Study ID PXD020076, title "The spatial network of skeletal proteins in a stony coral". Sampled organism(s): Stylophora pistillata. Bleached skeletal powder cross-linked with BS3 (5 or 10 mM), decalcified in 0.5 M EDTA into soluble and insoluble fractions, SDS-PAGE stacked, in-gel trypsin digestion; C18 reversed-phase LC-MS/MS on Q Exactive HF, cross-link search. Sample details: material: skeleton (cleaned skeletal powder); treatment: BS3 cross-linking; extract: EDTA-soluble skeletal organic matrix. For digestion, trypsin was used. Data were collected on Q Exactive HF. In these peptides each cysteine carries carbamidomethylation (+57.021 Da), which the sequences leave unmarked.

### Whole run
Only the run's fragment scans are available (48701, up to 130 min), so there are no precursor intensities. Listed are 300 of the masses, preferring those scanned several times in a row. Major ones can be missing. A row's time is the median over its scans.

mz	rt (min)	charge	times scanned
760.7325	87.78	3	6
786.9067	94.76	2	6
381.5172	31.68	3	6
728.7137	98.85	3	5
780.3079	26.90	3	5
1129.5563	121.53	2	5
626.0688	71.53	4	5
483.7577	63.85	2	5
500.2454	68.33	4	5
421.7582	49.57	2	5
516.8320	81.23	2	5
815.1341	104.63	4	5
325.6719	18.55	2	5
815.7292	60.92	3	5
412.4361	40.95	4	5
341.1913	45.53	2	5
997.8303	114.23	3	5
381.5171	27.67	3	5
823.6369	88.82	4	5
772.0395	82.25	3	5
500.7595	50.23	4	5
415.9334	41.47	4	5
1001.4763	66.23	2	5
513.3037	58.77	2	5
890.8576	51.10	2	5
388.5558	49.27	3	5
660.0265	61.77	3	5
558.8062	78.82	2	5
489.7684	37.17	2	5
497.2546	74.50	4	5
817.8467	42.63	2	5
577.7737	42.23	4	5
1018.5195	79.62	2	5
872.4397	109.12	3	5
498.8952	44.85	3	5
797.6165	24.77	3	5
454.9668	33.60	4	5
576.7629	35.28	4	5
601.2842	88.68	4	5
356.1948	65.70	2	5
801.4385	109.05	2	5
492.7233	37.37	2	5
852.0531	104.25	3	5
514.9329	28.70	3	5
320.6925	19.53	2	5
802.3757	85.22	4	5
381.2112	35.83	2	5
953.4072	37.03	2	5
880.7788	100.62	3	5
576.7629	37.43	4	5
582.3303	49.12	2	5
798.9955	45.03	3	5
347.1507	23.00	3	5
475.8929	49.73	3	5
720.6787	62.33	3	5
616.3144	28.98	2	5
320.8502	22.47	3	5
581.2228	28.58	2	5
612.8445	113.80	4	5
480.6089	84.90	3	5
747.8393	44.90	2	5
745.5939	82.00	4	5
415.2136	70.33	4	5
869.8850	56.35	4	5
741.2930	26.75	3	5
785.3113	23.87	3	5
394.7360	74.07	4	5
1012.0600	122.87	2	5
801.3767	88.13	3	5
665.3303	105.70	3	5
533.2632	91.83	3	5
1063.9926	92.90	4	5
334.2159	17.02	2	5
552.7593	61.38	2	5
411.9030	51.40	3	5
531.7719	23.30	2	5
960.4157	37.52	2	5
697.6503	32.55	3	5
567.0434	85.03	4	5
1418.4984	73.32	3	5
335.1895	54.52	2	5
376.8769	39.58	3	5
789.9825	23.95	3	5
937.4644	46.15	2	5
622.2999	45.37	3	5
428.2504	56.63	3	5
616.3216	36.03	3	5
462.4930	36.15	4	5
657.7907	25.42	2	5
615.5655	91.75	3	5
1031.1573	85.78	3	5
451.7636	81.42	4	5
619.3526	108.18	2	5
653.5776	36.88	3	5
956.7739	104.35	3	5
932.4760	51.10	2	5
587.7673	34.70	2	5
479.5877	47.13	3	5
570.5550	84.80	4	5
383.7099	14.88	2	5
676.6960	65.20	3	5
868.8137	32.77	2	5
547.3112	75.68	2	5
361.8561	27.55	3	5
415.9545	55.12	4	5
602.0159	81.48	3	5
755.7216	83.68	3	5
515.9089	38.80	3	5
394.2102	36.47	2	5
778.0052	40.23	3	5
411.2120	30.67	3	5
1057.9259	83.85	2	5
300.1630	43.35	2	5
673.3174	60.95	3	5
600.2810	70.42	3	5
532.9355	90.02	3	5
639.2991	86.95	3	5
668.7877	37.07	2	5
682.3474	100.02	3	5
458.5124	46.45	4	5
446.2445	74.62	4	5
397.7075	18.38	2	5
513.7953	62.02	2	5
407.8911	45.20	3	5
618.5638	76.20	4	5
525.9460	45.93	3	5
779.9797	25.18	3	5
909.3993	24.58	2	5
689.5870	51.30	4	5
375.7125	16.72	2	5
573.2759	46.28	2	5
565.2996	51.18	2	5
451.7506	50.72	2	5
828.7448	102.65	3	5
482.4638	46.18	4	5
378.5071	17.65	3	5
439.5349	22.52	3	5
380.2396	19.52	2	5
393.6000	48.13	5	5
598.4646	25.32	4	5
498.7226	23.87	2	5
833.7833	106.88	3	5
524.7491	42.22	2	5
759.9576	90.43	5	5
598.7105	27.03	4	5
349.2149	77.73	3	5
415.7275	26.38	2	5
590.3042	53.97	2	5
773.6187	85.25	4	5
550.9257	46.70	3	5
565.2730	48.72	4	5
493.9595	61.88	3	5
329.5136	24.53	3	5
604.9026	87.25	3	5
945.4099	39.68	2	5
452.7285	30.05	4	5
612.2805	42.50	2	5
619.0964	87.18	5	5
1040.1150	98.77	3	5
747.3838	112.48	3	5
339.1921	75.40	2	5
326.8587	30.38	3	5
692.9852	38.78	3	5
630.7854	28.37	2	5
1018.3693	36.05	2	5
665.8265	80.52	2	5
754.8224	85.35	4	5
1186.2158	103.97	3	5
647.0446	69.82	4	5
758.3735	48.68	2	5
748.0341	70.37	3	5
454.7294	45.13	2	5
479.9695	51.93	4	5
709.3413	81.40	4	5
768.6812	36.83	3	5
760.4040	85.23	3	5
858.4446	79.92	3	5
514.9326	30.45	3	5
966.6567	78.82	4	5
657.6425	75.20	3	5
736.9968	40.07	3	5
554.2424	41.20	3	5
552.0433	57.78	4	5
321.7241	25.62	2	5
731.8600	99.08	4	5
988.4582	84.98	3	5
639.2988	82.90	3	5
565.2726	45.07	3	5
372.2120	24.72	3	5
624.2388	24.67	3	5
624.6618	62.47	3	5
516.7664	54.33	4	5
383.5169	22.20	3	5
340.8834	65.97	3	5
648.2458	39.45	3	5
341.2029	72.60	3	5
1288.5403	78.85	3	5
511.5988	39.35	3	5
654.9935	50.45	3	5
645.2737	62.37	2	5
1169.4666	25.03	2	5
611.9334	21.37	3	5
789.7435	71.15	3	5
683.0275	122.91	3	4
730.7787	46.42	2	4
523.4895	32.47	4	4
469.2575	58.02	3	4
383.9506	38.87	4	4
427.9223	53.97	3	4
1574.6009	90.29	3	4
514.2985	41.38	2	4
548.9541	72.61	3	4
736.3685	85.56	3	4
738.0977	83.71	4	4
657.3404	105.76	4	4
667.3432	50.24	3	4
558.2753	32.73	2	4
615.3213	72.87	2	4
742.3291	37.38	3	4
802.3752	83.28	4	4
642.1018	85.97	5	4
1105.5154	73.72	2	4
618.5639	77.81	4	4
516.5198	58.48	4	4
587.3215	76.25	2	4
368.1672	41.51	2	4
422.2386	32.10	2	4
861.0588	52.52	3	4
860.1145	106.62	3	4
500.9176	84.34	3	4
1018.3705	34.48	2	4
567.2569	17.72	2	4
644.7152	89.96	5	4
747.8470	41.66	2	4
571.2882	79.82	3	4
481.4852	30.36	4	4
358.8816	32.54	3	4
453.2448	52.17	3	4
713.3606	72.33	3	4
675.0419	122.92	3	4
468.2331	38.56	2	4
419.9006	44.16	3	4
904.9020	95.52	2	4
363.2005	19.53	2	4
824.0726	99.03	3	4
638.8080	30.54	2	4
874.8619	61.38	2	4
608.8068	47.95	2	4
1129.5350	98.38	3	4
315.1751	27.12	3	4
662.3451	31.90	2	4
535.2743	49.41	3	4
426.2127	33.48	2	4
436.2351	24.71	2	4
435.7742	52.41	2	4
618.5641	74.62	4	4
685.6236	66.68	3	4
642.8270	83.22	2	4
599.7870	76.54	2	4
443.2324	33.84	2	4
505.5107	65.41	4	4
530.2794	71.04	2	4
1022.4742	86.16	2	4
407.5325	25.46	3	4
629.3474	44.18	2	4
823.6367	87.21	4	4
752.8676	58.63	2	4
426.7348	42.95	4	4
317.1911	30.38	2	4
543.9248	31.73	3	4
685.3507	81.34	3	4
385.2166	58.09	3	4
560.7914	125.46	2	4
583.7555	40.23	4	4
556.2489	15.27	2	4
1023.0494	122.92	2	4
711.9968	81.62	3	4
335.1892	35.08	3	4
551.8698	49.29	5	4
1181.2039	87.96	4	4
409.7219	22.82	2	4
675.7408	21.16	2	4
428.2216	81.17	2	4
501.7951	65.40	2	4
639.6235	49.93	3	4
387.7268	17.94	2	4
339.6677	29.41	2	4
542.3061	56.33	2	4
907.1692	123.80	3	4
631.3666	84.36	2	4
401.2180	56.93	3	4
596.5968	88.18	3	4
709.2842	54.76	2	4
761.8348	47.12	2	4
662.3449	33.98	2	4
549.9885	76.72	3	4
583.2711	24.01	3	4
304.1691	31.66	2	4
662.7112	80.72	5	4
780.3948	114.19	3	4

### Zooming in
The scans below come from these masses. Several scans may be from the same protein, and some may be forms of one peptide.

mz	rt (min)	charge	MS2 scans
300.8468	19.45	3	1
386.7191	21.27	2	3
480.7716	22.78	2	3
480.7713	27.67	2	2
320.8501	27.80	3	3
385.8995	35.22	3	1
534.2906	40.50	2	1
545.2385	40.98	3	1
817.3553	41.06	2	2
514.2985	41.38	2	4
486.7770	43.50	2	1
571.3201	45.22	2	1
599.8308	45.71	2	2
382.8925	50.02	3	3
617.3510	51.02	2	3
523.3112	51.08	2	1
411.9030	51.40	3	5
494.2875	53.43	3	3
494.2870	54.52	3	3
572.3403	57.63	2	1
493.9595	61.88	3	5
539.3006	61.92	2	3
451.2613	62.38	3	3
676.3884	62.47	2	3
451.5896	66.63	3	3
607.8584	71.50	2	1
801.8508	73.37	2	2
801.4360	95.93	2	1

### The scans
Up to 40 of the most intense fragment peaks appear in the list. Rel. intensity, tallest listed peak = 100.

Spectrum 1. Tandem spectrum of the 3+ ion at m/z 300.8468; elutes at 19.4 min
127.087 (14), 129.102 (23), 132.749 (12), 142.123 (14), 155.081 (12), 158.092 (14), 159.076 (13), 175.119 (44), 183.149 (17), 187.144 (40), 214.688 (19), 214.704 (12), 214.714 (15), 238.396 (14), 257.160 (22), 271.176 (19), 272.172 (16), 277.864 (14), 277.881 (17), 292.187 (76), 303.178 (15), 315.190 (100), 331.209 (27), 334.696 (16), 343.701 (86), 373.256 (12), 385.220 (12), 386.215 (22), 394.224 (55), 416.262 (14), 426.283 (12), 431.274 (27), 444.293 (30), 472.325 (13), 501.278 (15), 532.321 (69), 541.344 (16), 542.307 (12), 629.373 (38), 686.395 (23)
Hits:
* LTGPTQRK [0.99]
Source protein: Uncharacterized protein (AWC38_SpisGene4292, A0A2B4SPA7)
Annotated peaks:
- y5^2, 315.190
- y6^2, 343.701
- y4, 532.321
- y7^2, 394.224
- a2, 187.144
- y5, 629.373
- y3, 431.274
- y6, 686.395
- y1-H2O, 129.102
- internal TQR, 386.215
- y6-H2O^2, 334.696
- internal GP-CO, 127.087
- internal TG, 159.076
- internal GP, 155.081
- y7-H2O^2, 385.220

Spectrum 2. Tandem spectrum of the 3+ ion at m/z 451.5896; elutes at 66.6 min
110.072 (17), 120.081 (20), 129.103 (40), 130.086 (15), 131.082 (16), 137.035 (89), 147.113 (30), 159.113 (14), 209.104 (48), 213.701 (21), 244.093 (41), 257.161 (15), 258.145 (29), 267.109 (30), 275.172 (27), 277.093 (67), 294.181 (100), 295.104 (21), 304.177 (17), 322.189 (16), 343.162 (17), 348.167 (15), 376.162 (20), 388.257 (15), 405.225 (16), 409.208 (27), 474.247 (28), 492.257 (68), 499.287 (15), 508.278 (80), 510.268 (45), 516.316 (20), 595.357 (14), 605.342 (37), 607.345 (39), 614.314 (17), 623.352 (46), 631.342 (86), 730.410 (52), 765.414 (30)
Hits:
* HALTSLVN(+0.98)QIQK [0.95]
Source protein: Uncharacterized protein (AWC38_SpisGene4292, A0A2B4SPA7)
Annotated peaks:
- y5, 631.342
- b5-H2O, 492.257
- y6, 730.410
- b2, 209.104
- b6, 623.352
- b5, 510.268
- internal N(+0.98)Q, 244.093
- y1-H2O, 129.103
- b6-H2O, 605.342
- y1, 147.113
- y2-NH3, 258.145
- b9-H2O^2, 474.247
- y2, 275.172
- y4, 516.316
- internal VN(+0.98)Q, 343.162
- imm(H), 110.072
- b3-H2O, 304.177
- y5-NH3, 614.314
- b4-H2O, 405.225
- b3, 322.189
- y1-NH3, 130.086
- y2-H2O, 257.161
- y3, 388.257
- y4-NH3, 499.287
- a6, 595.357

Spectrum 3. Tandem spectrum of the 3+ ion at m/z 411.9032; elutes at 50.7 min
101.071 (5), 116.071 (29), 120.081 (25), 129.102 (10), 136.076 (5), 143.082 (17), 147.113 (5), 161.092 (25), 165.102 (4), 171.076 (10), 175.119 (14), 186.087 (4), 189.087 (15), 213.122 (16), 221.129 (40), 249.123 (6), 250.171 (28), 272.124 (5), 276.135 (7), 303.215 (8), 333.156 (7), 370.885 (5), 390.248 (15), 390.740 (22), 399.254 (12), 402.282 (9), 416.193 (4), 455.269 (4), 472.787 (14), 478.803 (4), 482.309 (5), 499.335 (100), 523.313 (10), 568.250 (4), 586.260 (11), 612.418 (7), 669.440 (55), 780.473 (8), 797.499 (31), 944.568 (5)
Hits:
* STTFQGLPVKR [0.99]
Source protein: Uncharacterized protein (AWC38_SpisGene4292, A0A2B4SPA7)
Annotated peaks:
- y4, 499.335
- y6, 669.440
- internal TF-CO, 221.129
- y7, 797.499
- y4^2, 250.171
- a2, 161.092
- imm(F), 120.081
- y7-NH3^2, 390.740
- b2, 189.087
- y1, 175.119
- y8^2, 472.787
- y7^2, 399.254
- b2-H2O, 171.076
- y9^2, 523.313
- y3, 402.282
- y7-NH3, 780.473
- y2, 303.215
- internal FQ, 276.135
- internal FQG, 333.156
- y5, 612.418
- internal TF, 249.123
- b3-H2O, 272.124
- y8, 944.568
- imm(Q), 101.071
- y4-NH3, 482.309
- internal QG, 186.087

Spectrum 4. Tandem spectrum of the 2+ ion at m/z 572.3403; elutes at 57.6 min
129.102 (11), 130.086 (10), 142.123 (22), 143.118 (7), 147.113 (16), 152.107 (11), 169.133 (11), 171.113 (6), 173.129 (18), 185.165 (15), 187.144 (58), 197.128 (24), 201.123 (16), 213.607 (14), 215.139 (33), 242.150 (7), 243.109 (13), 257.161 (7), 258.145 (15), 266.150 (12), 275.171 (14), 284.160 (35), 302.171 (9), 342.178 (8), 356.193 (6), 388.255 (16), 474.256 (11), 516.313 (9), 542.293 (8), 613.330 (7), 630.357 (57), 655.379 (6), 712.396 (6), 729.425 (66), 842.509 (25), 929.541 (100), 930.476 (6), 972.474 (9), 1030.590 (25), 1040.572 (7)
Compared with scan 2, the neutral mass is about 209.08 Da lighter. Recurring here: that scan's y1, y2, y3 and y4.
Hits:
* LTSLVNQIQK [0.99]
Source protein: Uncharacterized protein (AWC38_SpisGene4292, A0A2B4SPA7)
Annotated peaks:
- y8, 929.541
- y6, 729.425
- a2, 187.144
- y5, 630.357
- b3-H2O, 284.160
- b2, 215.139
- y9, 1030.590
- y7, 842.509
- b2-H2O, 197.128
- internal SL-CO, 173.129
- y3, 388.255
- y1, 147.113
- internal SL, 201.123
- y2-NH3, 258.145
- y2, 275.171
- internal NQ, 243.109
- y1-H2O, 129.102
- y1-NH3, 130.086
- y4, 516.313
- b3, 302.171
- internal VNQ, 342.178
- internal QI, 242.150
- y2-H2O, 257.161
- y5-NH3, 613.330
- internal NQI, 356.193
- y6-NH3, 712.396

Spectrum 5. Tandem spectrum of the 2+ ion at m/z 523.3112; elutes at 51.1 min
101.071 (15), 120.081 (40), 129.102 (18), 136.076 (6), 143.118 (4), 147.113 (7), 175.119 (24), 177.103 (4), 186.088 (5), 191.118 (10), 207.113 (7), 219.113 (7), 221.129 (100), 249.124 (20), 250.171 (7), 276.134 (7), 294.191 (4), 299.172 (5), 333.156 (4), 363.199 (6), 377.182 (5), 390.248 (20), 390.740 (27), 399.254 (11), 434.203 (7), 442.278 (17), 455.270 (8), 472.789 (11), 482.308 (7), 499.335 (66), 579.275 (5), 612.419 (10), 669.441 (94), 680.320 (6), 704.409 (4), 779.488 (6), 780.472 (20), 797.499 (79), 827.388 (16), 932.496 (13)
Against scan 3, the neutral mass is about 188.08 Da lighter. The peaks in common include that scan's y1, y4, y4^2, y5, y6, y7, y7^2 and y8^2.
Hits:
* TFQGLPVKR [0.99]
Source protein: Uncharacterized protein (AWC38_SpisGene4292, A0A2B4SPA7)
Annotated peaks:
- a2, 221.129
- y6, 669.441
- y7, 797.499
- y4, 499.335
- imm(F), 120.081
- y7-NH3^2, 390.740
- y1, 175.119
- b2, 249.124
- y7-NH3, 780.472
- imm(Q), 101.071
- y8^2, 472.789
- y7^2, 399.254
- y5, 612.419
- b4, 434.203
- y4^2, 250.171
- y4-NH3, 482.308
- internal FQ, 276.134
- b3, 377.182
- internal QGL, 299.172
- internal QG, 186.088
- internal FQG, 333.156

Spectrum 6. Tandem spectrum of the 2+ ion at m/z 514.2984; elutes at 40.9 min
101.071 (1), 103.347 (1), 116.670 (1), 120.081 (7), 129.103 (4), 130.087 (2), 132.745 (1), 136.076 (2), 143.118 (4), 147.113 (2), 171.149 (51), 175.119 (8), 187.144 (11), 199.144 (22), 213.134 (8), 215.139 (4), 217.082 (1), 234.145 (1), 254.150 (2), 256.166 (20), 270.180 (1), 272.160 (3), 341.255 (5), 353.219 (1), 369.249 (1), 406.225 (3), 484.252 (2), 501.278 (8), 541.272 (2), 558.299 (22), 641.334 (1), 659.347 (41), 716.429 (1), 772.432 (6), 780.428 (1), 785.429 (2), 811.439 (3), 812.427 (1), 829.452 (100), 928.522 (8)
Hits:
* VVGLTGPTQR [0.99]
Source protein: Uncharacterized protein (AWC38_SpisGene4292, A0A2B4SPA7)
Annotated peaks:
- y8, 829.452
- a2, 171.149
- y6, 659.347
- y5, 558.299
- b2, 199.144
- b3, 256.166
- internal LT-CO, 187.144
- y9, 928.522
- y4, 501.278
- y1, 175.119
- y7, 772.432
- a4, 341.255
- internal LT, 215.139
- y8-H2O, 811.439
- internal GLT, 272.160
- y8-H2O^2, 406.225
- y5-NH3, 541.272
- y4-NH3, 484.252
- internal GLT-H2O, 254.150
- y8-NH3, 812.427
- internal VGL, 270.180
- y6-H2O, 641.334
- imm(Q), 101.071
- b4, 369.249

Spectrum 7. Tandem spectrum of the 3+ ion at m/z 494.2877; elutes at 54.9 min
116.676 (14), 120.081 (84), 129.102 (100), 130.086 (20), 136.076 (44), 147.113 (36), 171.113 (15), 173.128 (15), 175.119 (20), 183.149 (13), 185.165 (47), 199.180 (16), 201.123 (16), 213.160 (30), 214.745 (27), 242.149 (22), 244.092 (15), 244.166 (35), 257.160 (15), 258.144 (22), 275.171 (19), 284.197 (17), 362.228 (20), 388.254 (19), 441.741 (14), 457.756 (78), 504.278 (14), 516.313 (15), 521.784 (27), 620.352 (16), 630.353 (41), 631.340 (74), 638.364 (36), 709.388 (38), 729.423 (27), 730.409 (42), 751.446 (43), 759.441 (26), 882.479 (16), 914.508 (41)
Against scan 2, the neutral mass is about 128.09 Da heavier. Recurring here: scan 2's y1, y2, y3, y4, y5 and y6. Shifted by that mass: that scan's b5 to 638.364 (b6 here), b6 to 751.446 (b7 here).
Hits:
* KHALTSLVN(+0.98)QIQK [0.95]
Source protein: Uncharacterized protein (AWC38_SpisGene4292, A0A2B4SPA7)
Annotated peaks:
- y1-H2O, 129.102
- y5, 631.340
- b7, 751.446
- y6, 730.409
- b6, 638.364
- y1, 147.113
- y2-NH3, 258.144
- y1-NH3, 130.086
- y2, 275.171
- y3, 388.254
- b6-H2O, 620.352
- y4, 516.313
- y2-H2O, 257.160

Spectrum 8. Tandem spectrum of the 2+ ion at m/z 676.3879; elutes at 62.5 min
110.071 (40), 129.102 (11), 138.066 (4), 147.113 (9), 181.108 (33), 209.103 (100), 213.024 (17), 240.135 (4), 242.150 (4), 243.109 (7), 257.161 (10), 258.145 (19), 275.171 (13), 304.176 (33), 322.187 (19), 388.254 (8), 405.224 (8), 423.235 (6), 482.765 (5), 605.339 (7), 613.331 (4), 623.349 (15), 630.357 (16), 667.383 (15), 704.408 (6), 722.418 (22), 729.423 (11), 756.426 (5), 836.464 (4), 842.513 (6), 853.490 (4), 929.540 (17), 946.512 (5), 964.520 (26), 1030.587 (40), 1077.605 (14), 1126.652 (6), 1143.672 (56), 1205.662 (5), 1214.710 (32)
Against scan 2, the neutral mass is about 0.99 Da lighter. Recurring here: scan 2's b2, b3, b6, y1, y2 and y3. Shifted by that mass: scan 2's y5 to 630.357, y6 to 729.423.
Hits:
* HALTSLVNQIQK [0.99]
Source protein: Uncharacterized protein (AWC38_SpisGene4292, A0A2B4SPA7)
Annotated peaks:
- b2, 209.103
- y10, 1143.672
- imm(H), 110.071
- y9, 1030.587
- b3-H2O, 304.176
- a2, 181.108
- y11, 1214.710
- b9, 964.520
- b7, 722.418
- b3, 322.187
- y2-NH3, 258.145
- y8, 929.540
- y5, 630.357
- precursor-H2O^2, 667.383
- b6, 623.349
- b10, 1077.605
- y2, 275.171
- y1-H2O, 129.102
- y6, 729.423
- y2-H2O, 257.161
- y1, 147.113
- b4-H2O, 405.224
- y3, 388.254
- b6-H2O, 605.339
- internal NQ, 243.109
- b4, 423.235
- y7, 842.513
- y10-NH3, 1126.652
- b7-H2O, 704.408
- b9^2, 482.765
- b9-H2O, 946.512
- b11, 1205.662
- internal QI, 242.150
- y5-NH3, 613.331
- b8, 836.464

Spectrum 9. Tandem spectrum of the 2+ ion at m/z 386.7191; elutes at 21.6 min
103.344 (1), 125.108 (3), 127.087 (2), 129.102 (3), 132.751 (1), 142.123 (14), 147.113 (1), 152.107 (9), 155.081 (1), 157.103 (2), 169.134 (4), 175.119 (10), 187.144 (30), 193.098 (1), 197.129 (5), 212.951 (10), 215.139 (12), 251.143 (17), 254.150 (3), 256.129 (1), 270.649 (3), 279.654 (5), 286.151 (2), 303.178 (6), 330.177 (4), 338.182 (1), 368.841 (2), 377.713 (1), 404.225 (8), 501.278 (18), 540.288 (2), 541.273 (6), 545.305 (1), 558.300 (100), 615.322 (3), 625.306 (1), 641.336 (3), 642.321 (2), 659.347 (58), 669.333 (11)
Relative to scan 1, the neutral mass is about 128.09 Da lighter. Shifted by that mass, divided by the ion's charge: that scan's y3 to 303.178 (y2 here), y4 to 404.225 (y3 here), y5 to 501.278 (y4 here), y5^2 to 251.143 (y4^2 here), y6 to 558.300 (y5 here).
Hits:
* LTGPTQR [0.99]
Source protein: Uncharacterized protein (AWC38_SpisGene4292, A0A2B4SPA7)
Annotated peaks:
- y5, 558.300
- y6, 659.347
- a2, 187.144
- y4, 501.278
- y4^2, 251.143
- b2, 215.139
- y1, 175.119
- y3, 404.225
- y5-NH3, 541.273
- y2, 303.178
- y5^2, 279.654
- b2-H2O, 197.129
- y6^2, 330.177
- y6-H2O, 641.336
- y5-H2O^2, 270.649
- b3-H2O, 254.150
- y2-NH3, 286.151
- y5-H2O, 540.288
- internal GP-CO, 127.087
- y6-NH3, 642.321
- precursor-H2O^2, 377.713
- internal TGP, 256.129
- internal GP, 155.081

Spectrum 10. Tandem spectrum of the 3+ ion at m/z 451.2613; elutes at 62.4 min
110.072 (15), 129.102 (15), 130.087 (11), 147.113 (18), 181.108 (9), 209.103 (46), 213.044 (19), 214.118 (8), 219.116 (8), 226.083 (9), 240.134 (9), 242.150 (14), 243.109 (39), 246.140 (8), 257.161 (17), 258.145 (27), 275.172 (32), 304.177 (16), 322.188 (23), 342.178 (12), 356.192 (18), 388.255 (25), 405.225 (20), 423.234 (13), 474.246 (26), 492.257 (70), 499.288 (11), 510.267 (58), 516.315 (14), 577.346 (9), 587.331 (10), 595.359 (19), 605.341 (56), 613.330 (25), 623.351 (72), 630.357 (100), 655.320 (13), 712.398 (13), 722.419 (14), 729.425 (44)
Same neutral mass as scan 8, at another charge and at about the same time. Shared peaks include that scan's b4, b6, b7, y1, y2, y3, y5 and y6.
Hits:
* HALTSLVNQIQK [0.99]
Source protein: Uncharacterized protein (AWC38_SpisGene4292, A0A2B4SPA7)
Annotated peaks:
- y5, 630.357
- b6, 623.351
- b5-H2O, 492.257
- b5, 510.267
- b6-H2O, 605.341
- b2, 209.103
- y6, 729.425
- internal NQ, 243.109
- y2, 275.172
- y2-NH3, 258.145
- b9-NH3^2, 474.246
- y3, 388.255
- y5-NH3, 613.330
- b3, 322.188
- b4-H2O, 405.225
- a6, 595.359
- internal NQI, 356.192
- y1, 147.113
- y2-H2O, 257.161
- b3-H2O, 304.177
- imm(H), 110.072
- y1-H2O, 129.102
- b7, 722.419
- y4, 516.315
- internal QI, 242.150
- y6-NH3, 712.398
- b4, 423.234
- internal VNQ, 342.178
- y1-NH3, 130.087
- y4-NH3, 499.288
- a2, 181.108
- internal VN, 214.118

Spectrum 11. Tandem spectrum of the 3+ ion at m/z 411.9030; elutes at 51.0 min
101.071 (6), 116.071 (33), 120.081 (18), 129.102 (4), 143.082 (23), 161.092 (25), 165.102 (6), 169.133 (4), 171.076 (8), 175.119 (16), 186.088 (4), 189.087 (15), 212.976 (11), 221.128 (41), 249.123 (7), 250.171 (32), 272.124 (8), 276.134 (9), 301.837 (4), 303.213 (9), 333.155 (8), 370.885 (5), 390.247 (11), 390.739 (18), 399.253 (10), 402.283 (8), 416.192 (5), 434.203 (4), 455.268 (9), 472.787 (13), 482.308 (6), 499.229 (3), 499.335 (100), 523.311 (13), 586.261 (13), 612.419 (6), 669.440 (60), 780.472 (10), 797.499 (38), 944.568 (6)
Same precursor as scan 3 and at about the same time. The peaks in common include scan 3's y4^2, y5, y6, y7, y7^2, y8, y8^2 and y9^2.
Hits:
* STTFQGLPVKR [0.99]
Source protein: Uncharacterized protein (AWC38_SpisGene4292, A0A2B4SPA7)
Annotated peaks:
- y4, 499.335
- y6, 669.440
- internal TF-CO, 221.128
- y7, 797.499
- y4^2, 250.171
- a2, 161.092
- y7-NH3^2, 390.739
- imm(F), 120.081
- y1, 175.119
- b2, 189.087
- y9^2, 523.311
- y8^2, 472.787
- y7^2, 399.253
- y7-NH3, 780.472
- internal FQ, 276.134
- y2, 303.213
- b2-H2O, 171.076
- b3-H2O, 272.124
- y3, 402.283
- internal FQG, 333.155
- internal TF, 249.123
- y5, 612.419
- imm(Q), 101.071
- y8, 944.568
- y4-NH3, 482.308
- internal TFQG, 434.203
- internal QG, 186.088

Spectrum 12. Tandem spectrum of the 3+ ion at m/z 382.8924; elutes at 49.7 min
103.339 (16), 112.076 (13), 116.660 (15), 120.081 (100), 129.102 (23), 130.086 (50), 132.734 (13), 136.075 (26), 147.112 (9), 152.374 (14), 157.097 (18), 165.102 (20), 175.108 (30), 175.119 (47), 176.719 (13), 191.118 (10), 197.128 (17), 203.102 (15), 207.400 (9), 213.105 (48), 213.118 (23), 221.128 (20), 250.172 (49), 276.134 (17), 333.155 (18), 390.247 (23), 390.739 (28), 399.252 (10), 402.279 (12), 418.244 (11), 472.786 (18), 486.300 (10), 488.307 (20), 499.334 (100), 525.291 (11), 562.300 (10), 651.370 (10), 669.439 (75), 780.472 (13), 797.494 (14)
Relative to scan 11, the neutral mass is about 87.03 Da lighter. Shared peaks include that scan's y1, y3, y4, y4^2, y6, y7, y7^2 and y8^2.
Hits:
* TTFQGLPVKR [0.99]
Source protein: Uncharacterized protein (AWC38_SpisGene4292, A0A2B4SPA7)
Annotated peaks:
- y4, 499.334
- imm(F), 120.081
- y6, 669.439
- y4^2, 250.172
- y1, 175.119
- a2, 175.108
- y7-NH3^2, 390.739
- internal FQG, 333.155
- y8^2, 472.786
- internal PV, 197.128
- internal FQ, 276.134
- b2, 203.102
- y7, 797.494
- y7-NH3, 780.472
- y3, 402.279
- y7^2, 399.252

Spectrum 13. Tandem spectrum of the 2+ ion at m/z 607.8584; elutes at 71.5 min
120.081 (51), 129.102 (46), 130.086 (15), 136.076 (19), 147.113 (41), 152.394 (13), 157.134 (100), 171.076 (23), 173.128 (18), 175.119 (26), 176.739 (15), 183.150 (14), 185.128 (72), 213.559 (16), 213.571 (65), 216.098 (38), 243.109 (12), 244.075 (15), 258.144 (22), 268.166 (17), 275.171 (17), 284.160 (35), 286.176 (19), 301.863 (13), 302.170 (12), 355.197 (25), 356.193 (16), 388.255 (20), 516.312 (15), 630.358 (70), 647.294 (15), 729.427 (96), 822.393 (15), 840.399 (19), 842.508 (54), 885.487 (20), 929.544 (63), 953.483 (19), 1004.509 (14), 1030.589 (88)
Compared with scan 4, the neutral mass is about 71.04 Da heavier. The peaks in common include scan 4's y2, y3, y4, y5, y6, y7, y8 and y9. Moved by the same mass: that scan's b2 to 286.176 (b3 here).
Hits:
* ALTSLVNQIQK [0.99]
Source protein: Uncharacterized protein (AWC38_SpisGene4292, A0A2B4SPA7)
Annotated peaks:
- a2, 157.134
- y6, 729.427
- y9, 1030.589
- b2, 185.128
- y5, 630.358
- y8, 929.544
- y7, 842.508
- y1-H2O, 129.102
- y1, 147.113
- internal LTS-H2O, 284.160
- b4-H2O, 355.197
- y2-NH3, 258.144
- y3, 388.255
- b3, 286.176
- b3-H2O, 268.166
- y2, 275.171
- internal NQI, 356.193
- y1-NH3, 130.086
- y4, 516.312
- internal NQ, 243.109
- internal LTS, 302.170

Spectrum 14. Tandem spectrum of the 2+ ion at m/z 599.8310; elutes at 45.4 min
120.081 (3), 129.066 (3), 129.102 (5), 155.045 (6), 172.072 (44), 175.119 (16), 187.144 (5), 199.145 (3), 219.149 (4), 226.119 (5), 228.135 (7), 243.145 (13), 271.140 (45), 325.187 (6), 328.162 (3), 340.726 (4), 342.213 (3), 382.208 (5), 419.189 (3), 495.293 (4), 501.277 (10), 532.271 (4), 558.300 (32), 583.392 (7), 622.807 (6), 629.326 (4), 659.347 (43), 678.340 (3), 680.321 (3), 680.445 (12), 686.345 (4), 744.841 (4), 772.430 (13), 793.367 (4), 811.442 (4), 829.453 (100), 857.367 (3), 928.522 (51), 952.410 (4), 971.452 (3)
Against scan 6, the neutral mass is about 171.07 Da heavier. Shared peaks include scan 6's y1, y4, y5, y6, y7, y8 and y9.
Hits:
* GNVVGLTGPTQR [0.99]
Source protein: Uncharacterized protein (AWC38_SpisGene4292, A0A2B4SPA7)
Annotated peaks:
- y8, 829.453
- y9, 928.522
- b3, 271.140
- b2, 172.072
- y6, 659.347
- y5, 558.300
- y1, 175.119
- y7, 772.430
- a3, 243.145
- y4, 501.277
- b2-NH3, 155.045
- y8-H2O, 811.442
- internal VV, 199.145

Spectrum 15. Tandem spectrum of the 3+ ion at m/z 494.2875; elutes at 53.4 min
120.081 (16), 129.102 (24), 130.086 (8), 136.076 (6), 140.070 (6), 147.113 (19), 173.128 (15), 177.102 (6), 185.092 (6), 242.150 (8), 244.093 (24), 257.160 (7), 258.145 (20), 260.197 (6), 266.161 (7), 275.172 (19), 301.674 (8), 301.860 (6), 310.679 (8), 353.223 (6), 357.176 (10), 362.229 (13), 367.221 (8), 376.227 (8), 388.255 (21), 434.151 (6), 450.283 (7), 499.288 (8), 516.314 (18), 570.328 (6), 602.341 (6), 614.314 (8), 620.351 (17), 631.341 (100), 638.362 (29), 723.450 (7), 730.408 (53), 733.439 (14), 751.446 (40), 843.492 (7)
The same precursor as scan 7. Recurring here: that scan's b6, b7, y1, y2, y3, y4, y5 and y6.
Hits:
* KHALTSLVN(+0.98)QIQK [0.95]
Source protein: Uncharacterized protein (AWC38_SpisGene4292, A0A2B4SPA7)
Annotated peaks:
- y5, 631.341
- y6, 730.408
- b7, 751.446
- b6, 638.362
- internal N(+0.98)Q, 244.093
- y1-H2O, 129.102
- y3, 388.255
- y2-NH3, 258.145
- y2, 275.172
- y1, 147.113
- y4, 516.314
- b6-H2O, 620.351
- b7-H2O, 733.439
- internal N(+0.98)QI, 357.176
- y1-NH3, 130.086
- y5-NH3, 614.314
- b6-H2O^2, 310.679
- b7-H2O^2, 367.221
- b7^2, 376.227
- y4-NH3, 499.288
- internal QI, 242.150
- y2-H2O, 257.160
- b2, 266.161
- b4, 450.283
- a7, 723.450
- y7, 843.492

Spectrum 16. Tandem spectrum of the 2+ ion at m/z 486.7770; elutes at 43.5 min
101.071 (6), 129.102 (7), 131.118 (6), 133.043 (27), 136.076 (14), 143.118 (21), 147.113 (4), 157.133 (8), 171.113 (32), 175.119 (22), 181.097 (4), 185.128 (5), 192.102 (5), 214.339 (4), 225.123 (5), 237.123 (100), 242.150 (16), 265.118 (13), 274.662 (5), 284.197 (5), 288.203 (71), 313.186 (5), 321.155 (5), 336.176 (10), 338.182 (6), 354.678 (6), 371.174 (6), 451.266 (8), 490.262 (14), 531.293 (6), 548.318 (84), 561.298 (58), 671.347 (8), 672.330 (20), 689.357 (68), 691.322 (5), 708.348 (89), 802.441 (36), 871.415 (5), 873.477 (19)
Hits:
* VAIQASDIR [0.99]
Source protein: Fibronectin type-III domain-containing protein (AWC38_SpisGene15609, A0A2B4RT12)
Annotated peaks:
- y4-NH3^2, 237.123
- y2, 288.203
- y6, 689.357
- y5, 561.298
- y7, 802.441
- b2, 171.113
- y1, 175.119
- a2, 143.118
- y6-NH3, 672.330
- y8, 873.477
- internal IQ, 242.150
- y4, 490.262
- y6-H2O^2, 336.176
- y6-H2O, 671.347
- internal AI-CO, 157.133
- imm(Q), 101.071
- b3, 284.197
- internal AI, 185.128
- internal AIQ, 313.186

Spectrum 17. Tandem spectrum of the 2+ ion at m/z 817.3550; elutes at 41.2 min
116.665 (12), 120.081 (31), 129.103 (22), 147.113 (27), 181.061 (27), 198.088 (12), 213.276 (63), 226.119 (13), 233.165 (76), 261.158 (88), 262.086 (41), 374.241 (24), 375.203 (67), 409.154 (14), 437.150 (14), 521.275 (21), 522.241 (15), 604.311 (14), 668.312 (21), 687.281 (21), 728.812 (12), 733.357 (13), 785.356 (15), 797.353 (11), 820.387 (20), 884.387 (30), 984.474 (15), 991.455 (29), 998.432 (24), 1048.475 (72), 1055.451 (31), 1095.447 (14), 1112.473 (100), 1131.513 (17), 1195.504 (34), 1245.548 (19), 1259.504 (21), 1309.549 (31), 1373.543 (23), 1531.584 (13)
Hits:
* IFNM(+15.99)GGNSEMM(+31.99)LNK [0.45]
* IFNM(+15.99)GGNSEM(+31.99)MLNK [0.45]
The peaks do not settle the modification site.
Source protein: Uncharacterized protein (AWC38_SpisGene4292, A0A2B4SPA7)
Annotated peaks for the leading candidate:
- y10, 1112.473
- b2, 261.158
- a2, 233.165
- b3, 375.203
- internal NM(+15.99), 262.086
- y11-CH4SO, 1195.504
- y9, 1055.451
- imm(F), 120.081
- y12-CH4SO, 1309.549
- y7, 884.387
- y1, 147.113
- y8, 998.432
- y3, 374.241
- y1-H2O, 129.103
- y11, 1259.504
- y12^2, 687.281
- y5, 668.312
- b4, 522.241
- precursor-CH4SO^2, 785.356
- internal FNM(+15.99), 409.154
- y10-NH3, 1095.447
- y6, 797.353

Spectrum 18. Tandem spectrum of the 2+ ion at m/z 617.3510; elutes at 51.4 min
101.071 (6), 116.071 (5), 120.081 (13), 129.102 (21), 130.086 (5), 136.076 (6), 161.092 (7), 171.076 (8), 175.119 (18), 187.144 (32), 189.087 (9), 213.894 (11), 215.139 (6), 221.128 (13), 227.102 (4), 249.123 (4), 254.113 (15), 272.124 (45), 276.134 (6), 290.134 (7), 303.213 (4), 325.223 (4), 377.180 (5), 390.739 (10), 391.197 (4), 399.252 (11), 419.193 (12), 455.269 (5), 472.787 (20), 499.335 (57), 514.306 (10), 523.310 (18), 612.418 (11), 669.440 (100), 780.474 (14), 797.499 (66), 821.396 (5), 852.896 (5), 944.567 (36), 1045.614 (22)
Same neutral mass as scan 11, in a different charge state and at about the same time. Recurring here: that scan's y4, y5, y6, y7, y7^2, y8, y8^2 and y9^2.
Hits:
* STTFQGLPVKR [0.99]
Source protein: Uncharacterized protein (AWC38_SpisGene4292, A0A2B4SPA7)
Annotated peaks:
- y6, 669.440
- y7, 797.499
- y4, 499.335
- b3-H2O, 272.124
- y8, 944.567
- y9, 1045.614
- y8^2, 472.787
- y9^2, 523.310
- y1, 175.119
- y7-NH3, 780.474
- internal TF-CO, 221.128
- imm(F), 120.081
- b4-H2O, 419.193
- y5, 612.418
- y7^2, 399.252
- y7-NH3^2, 390.739
- y9-H2O^2, 514.306
- b2, 189.087
- b2-H2O, 171.076
- a2, 161.092
- b3, 290.134
- internal FQ, 276.134
- imm(Q), 101.071
- internal TFQ, 377.180
- internal TF, 249.123
- internal PVK, 325.223
- y2, 303.213

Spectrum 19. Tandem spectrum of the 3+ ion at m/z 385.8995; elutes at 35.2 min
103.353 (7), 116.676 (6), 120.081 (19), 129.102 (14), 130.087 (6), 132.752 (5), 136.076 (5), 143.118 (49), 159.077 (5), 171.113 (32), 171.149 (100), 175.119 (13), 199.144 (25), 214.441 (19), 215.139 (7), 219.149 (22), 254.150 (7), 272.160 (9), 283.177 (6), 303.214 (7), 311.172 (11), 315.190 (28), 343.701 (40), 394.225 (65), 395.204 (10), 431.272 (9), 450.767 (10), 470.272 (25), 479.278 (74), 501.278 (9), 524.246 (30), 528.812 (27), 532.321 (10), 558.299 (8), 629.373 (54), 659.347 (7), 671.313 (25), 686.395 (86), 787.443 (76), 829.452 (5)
Against scan 6, this peptide measures about 128.09 Da heavier. The peaks in common include that scan's b2. Moved by the same mass: that scan's y1 to 303.214 (y2 here), y4 to 629.373 (y5 here), y5 to 686.395 (y6 here), y6 to 787.443 (y7 here).
Hits:
* VVGLTGPTQRK [0.99]
Source protein: Uncharacterized protein (AWC38_SpisGene4292, A0A2B4SPA7)
Annotated peaks:
- a2, 171.149
- y6, 686.395
- y7, 787.443
- y9^2, 479.278
- y7^2, 394.225
- y5, 629.373
- internal GL-CO, 143.118
- y6^2, 343.701
- internal GL, 171.113
- y5^2, 315.190
- y10^2, 528.812
- y9-H2O^2, 470.272
- b2, 199.144
- y1-H2O, 129.102
- y8^2, 450.767
- y4, 532.321
- internal GLT, 272.160
- y3, 431.272
- y2, 303.214
- internal GLT-H2O, 254.150
- internal LT, 215.139
- y1-NH3, 130.087
- internal TG, 159.077

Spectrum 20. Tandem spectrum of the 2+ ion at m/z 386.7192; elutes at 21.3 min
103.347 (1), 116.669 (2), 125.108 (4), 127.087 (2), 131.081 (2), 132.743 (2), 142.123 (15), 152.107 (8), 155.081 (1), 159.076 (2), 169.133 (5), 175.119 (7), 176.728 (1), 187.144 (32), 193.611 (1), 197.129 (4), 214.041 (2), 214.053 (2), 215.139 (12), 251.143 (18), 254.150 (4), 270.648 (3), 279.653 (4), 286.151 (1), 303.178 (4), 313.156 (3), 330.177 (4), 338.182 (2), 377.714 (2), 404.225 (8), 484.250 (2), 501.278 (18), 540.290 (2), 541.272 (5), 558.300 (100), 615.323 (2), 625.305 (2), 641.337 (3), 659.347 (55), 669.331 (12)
The same precursor as scan 9 and at about the same time. Recurring here: scan 9's y2, y3, y4, y4^2, y5, y5^2, y6 and y6^2.
Hits:
* LTGPTQR [0.99]
Source protein: Uncharacterized protein (AWC38_SpisGene4292, A0A2B4SPA7)
Annotated peaks:
- y5, 558.300
- y6, 659.347
- a2, 187.144
- y4^2, 251.143
- y4, 501.278
- b2, 215.139
- y3, 404.225
- y1, 175.119
- y5-NH3, 541.272
- b3-H2O, 254.150
- y6^2, 330.177
- y2, 303.178
- y5^2, 279.653
- b2-H2O, 197.129
- y5-H2O^2, 270.648
- y6-H2O, 641.337
- internal GP-CO, 127.087
- y4-NH3, 484.250
- precursor-H2O^2, 377.714
- y5-H2O, 540.290
- internal TG-CO, 131.081
- internal TG, 159.076
- y2-NH3, 286.151
- internal GP, 155.081

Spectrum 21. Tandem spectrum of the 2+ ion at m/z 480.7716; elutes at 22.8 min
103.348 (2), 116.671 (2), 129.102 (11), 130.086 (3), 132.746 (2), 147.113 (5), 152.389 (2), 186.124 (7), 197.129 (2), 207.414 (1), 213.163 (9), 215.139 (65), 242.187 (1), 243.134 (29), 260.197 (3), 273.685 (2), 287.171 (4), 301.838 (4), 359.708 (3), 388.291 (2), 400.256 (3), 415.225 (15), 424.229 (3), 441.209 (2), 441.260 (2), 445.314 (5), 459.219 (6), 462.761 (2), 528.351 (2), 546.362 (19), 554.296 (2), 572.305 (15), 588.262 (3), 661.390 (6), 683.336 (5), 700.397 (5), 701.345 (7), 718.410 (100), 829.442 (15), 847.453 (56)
Hits:
* IEGN(+0.98)TGKIK [0.99]
Source protein: Uncharacterized protein (AWC38_SpisGene4292, A0A2B4SPA7)
Annotated peaks:
- y7, 718.410
- a2, 215.139
- y8, 847.453
- b2, 243.134
- y5, 546.362
- y8-H2O^2, 415.225
- y8-H2O, 829.442
- y1-H2O, 129.102
- b7, 701.345
- internal GK, 186.124
- y6, 661.390
- y1, 147.113
- y4, 445.314
- b7-H2O, 683.336
- y7-H2O, 700.397
- internal TGK, 287.171
- y8^2, 424.229
- y2, 260.197
- y1-NH3, 130.086
- internal TGKI, 400.256
- y7^2, 359.708
- y5^2, 273.685
- y3, 388.291
- y5-H2O, 528.351
- y2-H2O, 242.187

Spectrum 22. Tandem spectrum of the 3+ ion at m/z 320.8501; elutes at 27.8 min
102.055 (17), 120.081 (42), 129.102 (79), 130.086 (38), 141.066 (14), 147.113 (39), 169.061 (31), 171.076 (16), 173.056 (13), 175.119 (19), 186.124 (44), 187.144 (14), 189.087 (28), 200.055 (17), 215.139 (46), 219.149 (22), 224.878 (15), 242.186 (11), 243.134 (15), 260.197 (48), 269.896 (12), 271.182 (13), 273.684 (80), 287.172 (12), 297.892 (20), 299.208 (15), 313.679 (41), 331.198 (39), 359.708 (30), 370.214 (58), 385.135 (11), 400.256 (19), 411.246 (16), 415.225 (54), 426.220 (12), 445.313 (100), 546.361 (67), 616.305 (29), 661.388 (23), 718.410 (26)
Same neutral mass as scan 21, in a different charge state, but 5 min later. The peaks in common include that scan's y1, y2, y4, y5, y5^2, y6, y7 and y7^2.
Hits:
* IEGN(+0.98)TGKIK [0.99]
Source protein: Uncharacterized protein (AWC38_SpisGene4292, A0A2B4SPA7)
Annotated peaks:
- y4, 445.313
- y5^2, 273.684
- y1-H2O, 129.102
- y5, 546.361
- y8-H2O^2, 415.225
- y2, 260.197
- a2, 215.139
- internal GK, 186.124
- y1, 147.113
- y6^2, 331.198
- y1-NH3, 130.086
- y7^2, 359.708
- y7, 718.410
- y6, 661.388
- internal TGKI, 400.256
- imm(E), 102.055
- internal GKI, 299.208
- b2, 243.134
- internal GN(+0.98), 173.056
- internal TGK, 287.172
- y2-H2O, 242.186

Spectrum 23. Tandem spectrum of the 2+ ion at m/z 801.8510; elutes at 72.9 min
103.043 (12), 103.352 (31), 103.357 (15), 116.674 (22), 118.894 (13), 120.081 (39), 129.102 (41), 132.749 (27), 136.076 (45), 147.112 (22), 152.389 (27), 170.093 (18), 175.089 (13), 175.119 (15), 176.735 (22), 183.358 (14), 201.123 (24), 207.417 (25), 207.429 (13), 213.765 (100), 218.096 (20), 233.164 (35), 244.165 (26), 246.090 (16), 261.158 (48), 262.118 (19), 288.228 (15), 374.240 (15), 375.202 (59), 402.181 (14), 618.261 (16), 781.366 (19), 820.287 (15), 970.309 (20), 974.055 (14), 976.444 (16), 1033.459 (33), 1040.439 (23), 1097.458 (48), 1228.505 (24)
Hits:
* IFNMGGN(+0.98)SEM(+15.99)MLNK [0.55]
* IFNMGGN(+0.98)SEMM(+15.99)LNK [0.30]
* IFNMGGNSEM(+15.99)MLN(+0.98)K [0.10]
The peaks do not settle the modification site.
Source protein: Uncharacterized protein (AWC38_SpisGene4292, A0A2B4SPA7)
Annotated peaks for the leading candidate:
- b3, 375.202
- b2, 261.158
- y10, 1097.458
- y1-H2O, 129.102
- imm(F), 120.081
- a2, 233.164
- y10-CH4SO, 1033.459
- y11, 1228.505
- y9, 1040.439
- y1, 147.112
- y6, 781.366
- y9-CH4SO, 976.444
- internal MGG, 246.090
- y3, 374.240

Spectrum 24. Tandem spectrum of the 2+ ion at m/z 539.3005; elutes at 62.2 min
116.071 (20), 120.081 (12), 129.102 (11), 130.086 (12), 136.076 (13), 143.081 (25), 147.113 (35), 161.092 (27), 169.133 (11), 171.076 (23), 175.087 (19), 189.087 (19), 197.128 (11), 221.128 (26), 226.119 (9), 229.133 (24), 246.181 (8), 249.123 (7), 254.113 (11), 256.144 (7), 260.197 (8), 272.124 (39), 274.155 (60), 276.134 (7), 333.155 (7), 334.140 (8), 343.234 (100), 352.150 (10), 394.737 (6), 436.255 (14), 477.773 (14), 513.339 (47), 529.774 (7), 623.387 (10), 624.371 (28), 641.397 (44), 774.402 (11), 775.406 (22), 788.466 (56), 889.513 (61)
Relative to scan 11, the neutral mass is about 156.10 Da lighter. The peaks in common include that scan's b2. Shifted by that mass: scan 11's y2 to 147.113 (y1 here), y3 to 246.181 (y2 here), y4 to 343.234 (y3 here), y6 to 513.339 (y5 here), y7 to 641.397 (y6 here).
Hits:
* STTFQGLPVK [0.99]
Source protein: Uncharacterized protein (AWC38_SpisGene4292, A0A2B4SPA7)
Annotated peaks:
- y3, 343.234
- y8, 889.513
- y7, 788.466
- y5, 513.339
- y6, 641.397
- b3-H2O, 272.124
- y1, 147.113
- y6-NH3, 624.371
- a2, 161.092
- internal TF-CO, 221.128
- b2-H2O, 171.076
- b2, 189.087
- y8-H2O^2, 436.255
- imm(F), 120.081
- y1-NH3, 130.086
- y1-H2O, 129.102
- internal PV, 197.128
- internal PV-CO, 169.133
- y2, 246.181
- internal TF, 249.123
- internal FQ, 276.134
- internal FQG, 333.155
- y7^2, 394.737

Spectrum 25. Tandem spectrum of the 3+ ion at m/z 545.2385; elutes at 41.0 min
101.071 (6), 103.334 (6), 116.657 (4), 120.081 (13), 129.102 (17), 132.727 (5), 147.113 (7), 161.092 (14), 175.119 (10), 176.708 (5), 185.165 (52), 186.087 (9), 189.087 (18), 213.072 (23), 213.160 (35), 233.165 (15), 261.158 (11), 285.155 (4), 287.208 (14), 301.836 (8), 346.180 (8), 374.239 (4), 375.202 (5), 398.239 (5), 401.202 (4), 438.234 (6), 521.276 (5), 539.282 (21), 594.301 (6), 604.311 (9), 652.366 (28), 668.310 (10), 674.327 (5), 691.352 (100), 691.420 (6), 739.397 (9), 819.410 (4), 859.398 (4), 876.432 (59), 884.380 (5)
Hits:
* IFNM(+15.99)GGNSEMM(+31.99)LNK [0.20]
* IFNM(+15.99)GGNSEM(+31.99)MLNK [0.15]
* something else [0.65]
The peaks do not settle the modification site.
Source protein: Uncharacterized protein (AWC38_SpisGene4292, A0A2B4SPA7), if the peptide is right
Annotated peaks for the leading candidate:
- y1-H2O, 129.102
- a2, 233.165
- imm(F), 120.081
- b2, 261.158
- y5, 668.310
- y1, 147.113
- b3, 375.202
- y7, 884.380
- y3, 374.239

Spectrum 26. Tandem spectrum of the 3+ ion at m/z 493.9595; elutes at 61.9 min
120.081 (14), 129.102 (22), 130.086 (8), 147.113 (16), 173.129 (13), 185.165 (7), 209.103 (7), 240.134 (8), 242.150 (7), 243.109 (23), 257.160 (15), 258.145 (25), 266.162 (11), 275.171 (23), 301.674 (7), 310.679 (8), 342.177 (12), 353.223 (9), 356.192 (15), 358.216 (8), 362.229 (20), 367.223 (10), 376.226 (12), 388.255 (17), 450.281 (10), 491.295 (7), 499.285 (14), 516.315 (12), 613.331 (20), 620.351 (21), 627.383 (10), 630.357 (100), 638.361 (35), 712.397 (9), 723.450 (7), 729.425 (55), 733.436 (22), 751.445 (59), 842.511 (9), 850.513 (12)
Relative to scan 15, this peptide measures about 0.98 Da lighter. The peaks in common include that scan's b4, b6, b7, b7^2, y1, y2, y3 and y4. Moved by the same mass: scan 15's y5 to 630.357, y6 to 729.425, y7 to 842.511.
Hits:
* KHALTSLVNQIQK [0.99]
Source protein: Uncharacterized protein (AWC38_SpisGene4292, A0A2B4SPA7)
Annotated peaks:
- y5, 630.357
- b7, 751.445
- y6, 729.425
- b6, 638.361
- y2-NH3, 258.145
- internal NQ, 243.109
- y2, 275.171
- b7-H2O, 733.436
- y1-H2O, 129.102
- b6-H2O, 620.351
- y5-NH3, 613.331
- y3, 388.255
- y1, 147.113
- internal NQI, 356.192
- y2-H2O, 257.160
- y4-NH3, 499.285
- b7^2, 376.226
- b8, 850.513
- internal VNQ, 342.177
- y4, 516.315
- b2, 266.162
- b7-H2O^2, 367.223
- b4, 450.281
- y6-NH3, 712.397
- y7, 842.511
- b6-H2O^2, 310.679
- y1-NH3, 130.086
- internal QI, 242.150
- internal HA, 209.103
- a7, 723.450

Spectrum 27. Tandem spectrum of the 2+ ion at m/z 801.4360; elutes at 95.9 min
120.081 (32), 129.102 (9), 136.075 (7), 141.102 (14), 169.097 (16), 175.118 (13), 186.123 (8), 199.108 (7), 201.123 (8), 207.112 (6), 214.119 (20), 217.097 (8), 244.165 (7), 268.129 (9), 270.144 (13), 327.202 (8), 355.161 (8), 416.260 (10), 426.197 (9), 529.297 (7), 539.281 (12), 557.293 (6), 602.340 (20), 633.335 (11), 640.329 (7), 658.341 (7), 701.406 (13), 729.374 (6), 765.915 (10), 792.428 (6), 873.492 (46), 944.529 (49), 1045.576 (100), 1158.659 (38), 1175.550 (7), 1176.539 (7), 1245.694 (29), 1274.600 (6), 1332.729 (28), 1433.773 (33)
Hits:
* APTSSLTAATVWGALR [0.99]
Source protein: beta-N-acetylhexosaminidase (HEXB, A0A2B4S6E3)
Annotated peaks:
- y10, 1045.576
- y9, 944.529
- y8, 873.492
- y11, 1158.659
- y14, 1433.773
- y12, 1245.694
- y13, 1332.729
- y5, 602.340
- b2, 169.097
- a2, 141.102
- b3, 270.144
- y1, 175.118
- y6, 701.406
- b6-H2O, 539.281
- y15^2, 765.915
- y4, 416.260
- b5-H2O, 426.197
- internal SL, 201.123
- internal PT, 199.108
- b7-H2O, 640.329
- a6, 529.297
- b7, 658.341
- b8, 729.374
- precursor-H2O^2, 792.428
- b6, 557.293

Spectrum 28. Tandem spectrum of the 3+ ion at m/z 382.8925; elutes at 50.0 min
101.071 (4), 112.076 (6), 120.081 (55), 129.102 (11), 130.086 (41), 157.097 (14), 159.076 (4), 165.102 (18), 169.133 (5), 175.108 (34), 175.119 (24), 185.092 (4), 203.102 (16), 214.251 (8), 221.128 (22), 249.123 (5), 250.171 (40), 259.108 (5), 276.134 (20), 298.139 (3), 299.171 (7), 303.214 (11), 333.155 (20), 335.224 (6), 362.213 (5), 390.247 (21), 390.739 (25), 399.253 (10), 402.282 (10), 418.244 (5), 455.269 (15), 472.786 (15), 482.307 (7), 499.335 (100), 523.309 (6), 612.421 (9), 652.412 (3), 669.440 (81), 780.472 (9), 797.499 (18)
The same precursor as scan 12 and at about the same time. Recurring here: that scan's y1, y3, y4, y4^2, y6, y7, y7^2 and y8^2.
Hits:
* TTFQGLPVKR [0.99]
Source protein: Uncharacterized protein (AWC38_SpisGene4292, A0A2B4SPA7)
Annotated peaks:
- y4, 499.335
- y6, 669.440
- imm(F), 120.081
- y4^2, 250.171
- a2, 175.108
- y7-NH3^2, 390.739
- y1, 175.119
- internal TF-CO, 221.128
- internal FQ, 276.134
- internal FQG, 333.155
- y7, 797.499
- b2, 203.102
- y8^2, 472.786
- y2, 303.214
- y3, 402.282
- y7^2, 399.253
- y5, 612.421
- y7-NH3, 780.472
- y4-NH3, 482.307
- internal QGL, 299.171
- y9^2, 523.309
- y6^2, 335.224
- internal TF, 249.123
- b2-H2O, 185.092
- imm(Q), 101.071
- y6-NH3, 652.412

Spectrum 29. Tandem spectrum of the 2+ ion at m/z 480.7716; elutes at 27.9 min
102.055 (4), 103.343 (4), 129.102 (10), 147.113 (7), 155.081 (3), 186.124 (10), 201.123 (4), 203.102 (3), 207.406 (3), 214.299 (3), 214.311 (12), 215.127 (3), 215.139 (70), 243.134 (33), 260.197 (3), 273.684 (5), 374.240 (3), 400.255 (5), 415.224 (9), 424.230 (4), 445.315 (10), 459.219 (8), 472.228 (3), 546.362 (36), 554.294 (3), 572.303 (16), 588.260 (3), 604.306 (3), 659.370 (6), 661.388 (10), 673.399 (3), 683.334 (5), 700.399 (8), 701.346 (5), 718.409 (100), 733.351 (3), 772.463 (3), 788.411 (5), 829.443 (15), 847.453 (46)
The same precursor as scan 21, but 5 min later. Recurring here: scan 21's y2, y4, y5, y5^2, y6, y7, y8 and y8^2.
Hits:
* IEGN(+0.98)TGKIK [0.99]
Source protein: Uncharacterized protein (AWC38_SpisGene4292, A0A2B4SPA7)
Annotated peaks:
- y7, 718.409
- a2, 215.139
- y8, 847.453
- y5, 546.362
- b2, 243.134
- y8-H2O, 829.443
- y6, 661.388
- y1-H2O, 129.102
- y4, 445.315
- internal GK, 186.124
- y8-H2O^2, 415.224
- y7-H2O, 700.399
- y1, 147.113
- b7, 701.346
- internal TGKI, 400.255
- b7-H2O, 683.334
- y5^2, 273.684
- y8^2, 424.230
- imm(E), 102.055
- y2, 260.197

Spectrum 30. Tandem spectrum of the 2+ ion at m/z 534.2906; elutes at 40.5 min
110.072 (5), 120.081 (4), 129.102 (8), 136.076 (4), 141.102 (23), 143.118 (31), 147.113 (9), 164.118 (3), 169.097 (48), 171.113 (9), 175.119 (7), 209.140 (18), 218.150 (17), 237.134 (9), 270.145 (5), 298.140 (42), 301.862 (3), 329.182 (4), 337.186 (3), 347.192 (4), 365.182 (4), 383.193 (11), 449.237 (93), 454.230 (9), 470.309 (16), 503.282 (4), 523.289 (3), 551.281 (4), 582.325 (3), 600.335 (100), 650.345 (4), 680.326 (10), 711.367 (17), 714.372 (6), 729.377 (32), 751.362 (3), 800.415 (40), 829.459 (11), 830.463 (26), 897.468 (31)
Hits:
* GIPAEPGVEAK [0.99]
Source protein: beta-N-acetylhexosaminidase (HEXB, A0A2B4S6E3)
Annotated peaks:
- y6, 600.335
- y9^2, 449.237
- internal PA, 169.097
- internal PAE, 298.140
- y8, 800.415
- y7, 729.377
- a2, 143.118
- y9, 897.468
- internal PA-CO, 141.102
- y7-H2O, 711.367
- y2, 218.150
- internal EPGV, 383.193
- b2, 171.113
- internal PGVEA, 454.230
- y1, 147.113
- y1-H2O, 129.102
- y3-H2O, 329.182
- y3, 347.192
- y5, 503.282
- internal PAEPGV, 551.281
- y6-H2O, 582.325

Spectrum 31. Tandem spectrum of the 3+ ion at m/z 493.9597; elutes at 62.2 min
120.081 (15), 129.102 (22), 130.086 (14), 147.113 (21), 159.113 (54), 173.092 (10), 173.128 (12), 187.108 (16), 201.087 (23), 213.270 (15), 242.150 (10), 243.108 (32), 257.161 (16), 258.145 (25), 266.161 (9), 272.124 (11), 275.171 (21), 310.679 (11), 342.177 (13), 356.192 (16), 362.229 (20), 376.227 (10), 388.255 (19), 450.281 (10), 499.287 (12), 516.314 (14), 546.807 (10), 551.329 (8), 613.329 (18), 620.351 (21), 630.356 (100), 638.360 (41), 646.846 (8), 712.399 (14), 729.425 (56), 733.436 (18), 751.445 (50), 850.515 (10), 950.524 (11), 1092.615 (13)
Same precursor as scan 26 and at about the same time. Recurring here: scan 26's b7^2, b8, y1, y2, y3, y4, y5 and y6.
Hits:
* KHALTSLVNQIQK [0.99]
Source protein: Uncharacterized protein (AWC38_SpisGene4292, A0A2B4SPA7)
Annotated peaks:
- y5, 630.356
- y6, 729.425
- b7, 751.445
- b6, 638.360
- internal NQ, 243.108
- y2-NH3, 258.145
- y1-H2O, 129.102
- y2, 275.171
- b6-H2O, 620.351
- y1, 147.113
- y3, 388.255
- b7-H2O, 733.436
- y5-NH3, 613.329
- internal NQI, 356.192
- y2-H2O, 257.161
- y1-NH3, 130.086
- y6-NH3, 712.399
- y4, 516.314
- internal VNQ, 342.177
- b10, 1092.615
- y4-NH3, 499.287
- b6-H2O^2, 310.679
- b7^2, 376.227
- b10^2, 546.807
- b4, 450.281
- internal QI, 242.150
- b8, 850.515
- b2, 266.161
- b5, 551.329

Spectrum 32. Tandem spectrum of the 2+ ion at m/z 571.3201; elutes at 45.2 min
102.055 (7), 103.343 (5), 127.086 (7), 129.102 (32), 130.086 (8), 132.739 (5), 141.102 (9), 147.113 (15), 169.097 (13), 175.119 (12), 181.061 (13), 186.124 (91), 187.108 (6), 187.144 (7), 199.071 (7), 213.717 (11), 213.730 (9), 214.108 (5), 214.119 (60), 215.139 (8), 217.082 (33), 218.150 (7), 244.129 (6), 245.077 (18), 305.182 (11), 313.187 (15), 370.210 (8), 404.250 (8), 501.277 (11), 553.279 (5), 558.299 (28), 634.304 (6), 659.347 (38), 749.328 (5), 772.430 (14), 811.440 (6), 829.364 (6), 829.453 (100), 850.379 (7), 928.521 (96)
Relative to scan 14, the neutral mass is about 57.02 Da lighter. The peaks in common include scan 14's y1, y4, y5, y6, y7, y8 and y9. Shifted by that mass: scan 14's b3 to 214.119 (b2 here).
Hits:
* NVVGLTGPTQR [0.99]
Source protein: Uncharacterized protein (AWC38_SpisGene4292, A0A2B4SPA7)
Annotated peaks:
- y8, 829.453
- y9, 928.521
- a2, 186.124
- b2, 214.119
- y6, 659.347
- y5, 558.299
- b3, 313.187
- y7, 772.430
- y1, 175.119
- y4, 501.277
- internal LT, 215.139
- b4, 370.210
- internal LT-CO, 187.144
- y8-H2O, 811.440

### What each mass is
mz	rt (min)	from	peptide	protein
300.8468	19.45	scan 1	LTGPTQRK	Uncharacterized protein (A0A2B4SPA7)
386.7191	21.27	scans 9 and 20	LTGPTQR	Uncharacterized protein (A0A2B4SPA7)
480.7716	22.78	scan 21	IEGN(+0.98)TGKIK	Uncharacterized protein (A0A2B4SPA7)
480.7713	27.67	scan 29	IEGN(+0.98)TGKIK	Uncharacterized protein (A0A2B4SPA7)
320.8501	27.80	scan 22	IEGN(+0.98)TGKIK	Uncharacterized protein (A0A2B4SPA7)
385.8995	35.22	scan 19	VVGLTGPTQRK	Uncharacterized protein (A0A2B4SPA7)
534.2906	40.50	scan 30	GIPAEPGVEAK	HEXB
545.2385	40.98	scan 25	IFNM(+15.99)GGNSEMM(+31.99)LNK (only a guess)	Uncharacterized protein (A0A2B4SPA7), if the peptide is right
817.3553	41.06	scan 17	IFNM(+15.99)GGNSEMM(+31.99)LNK (site uncertain)	Uncharacterized protein (A0A2B4SPA7)
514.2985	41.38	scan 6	VVGLTGPTQR	Uncharacterized protein (A0A2B4SPA7)
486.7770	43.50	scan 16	VAIQASDIR	Fibronectin type-III domain-containing protein (A0A2B4RT12)
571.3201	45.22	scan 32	NVVGLTGPTQR	Uncharacterized protein (A0A2B4SPA7)
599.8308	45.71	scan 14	GNVVGLTGPTQR	Uncharacterized protein (A0A2B4SPA7)
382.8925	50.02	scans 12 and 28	TTFQGLPVKR	Uncharacterized protein (A0A2B4SPA7)
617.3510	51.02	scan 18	STTFQGLPVKR	Uncharacterized protein (A0A2B4SPA7)
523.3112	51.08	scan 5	TFQGLPVKR	Uncharacterized protein (A0A2B4SPA7)
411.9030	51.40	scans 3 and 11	STTFQGLPVKR	Uncharacterized protein (A0A2B4SPA7)
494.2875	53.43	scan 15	KHALTSLVN(+0.98)QIQK	Uncharacterized protein (A0A2B4SPA7)
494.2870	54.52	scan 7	KHALTSLVN(+0.98)QIQK	Uncharacterized protein (A0A2B4SPA7)
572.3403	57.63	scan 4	LTSLVNQIQK	Uncharacterized protein (A0A2B4SPA7)
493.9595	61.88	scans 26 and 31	KHALTSLVNQIQK	Uncharacterized protein (A0A2B4SPA7)
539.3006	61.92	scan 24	STTFQGLPVK	Uncharacterized protein (A0A2B4SPA7)
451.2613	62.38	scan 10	HALTSLVNQIQK	Uncharacterized protein (A0A2B4SPA7)
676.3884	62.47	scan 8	HALTSLVNQIQK	Uncharacterized protein (A0A2B4SPA7)
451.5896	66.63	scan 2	HALTSLVN(+0.98)QIQK	Uncharacterized protein (A0A2B4SPA7)
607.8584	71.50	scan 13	ALTSLVNQIQK	Uncharacterized protein (A0A2B4SPA7)
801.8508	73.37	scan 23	IFNMGGN(+0.98)SEM(+15.99)MLNK (site uncertain)	Uncharacterized protein (A0A2B4SPA7)
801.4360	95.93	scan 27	APTSSLTAATVWGALR	HEXB

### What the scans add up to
- Scans 1, 2, 3, 4, 5, 6, 7, 8, 9, 10, 11, 12, 13, 14, 15, 17, 18, 19, 20, 21, 22, 23, 24, 26, 28, 29, 31 and 32: 16 peptides of Uncharacterized protein (AWC38_SpisGene4292, A0A2B4SPA7). These scans cover residues 287-295, 334-358, 367-377 and 492-505 of its 587 residues. Scan 25 may belong here too.
- Scans 27 and 30: 2 peptides of beta-N-acetylhexosaminidase (HEXB, A0A2B4S6E3). These scans cover residues 500-515 and 915-925 of its 933 residues.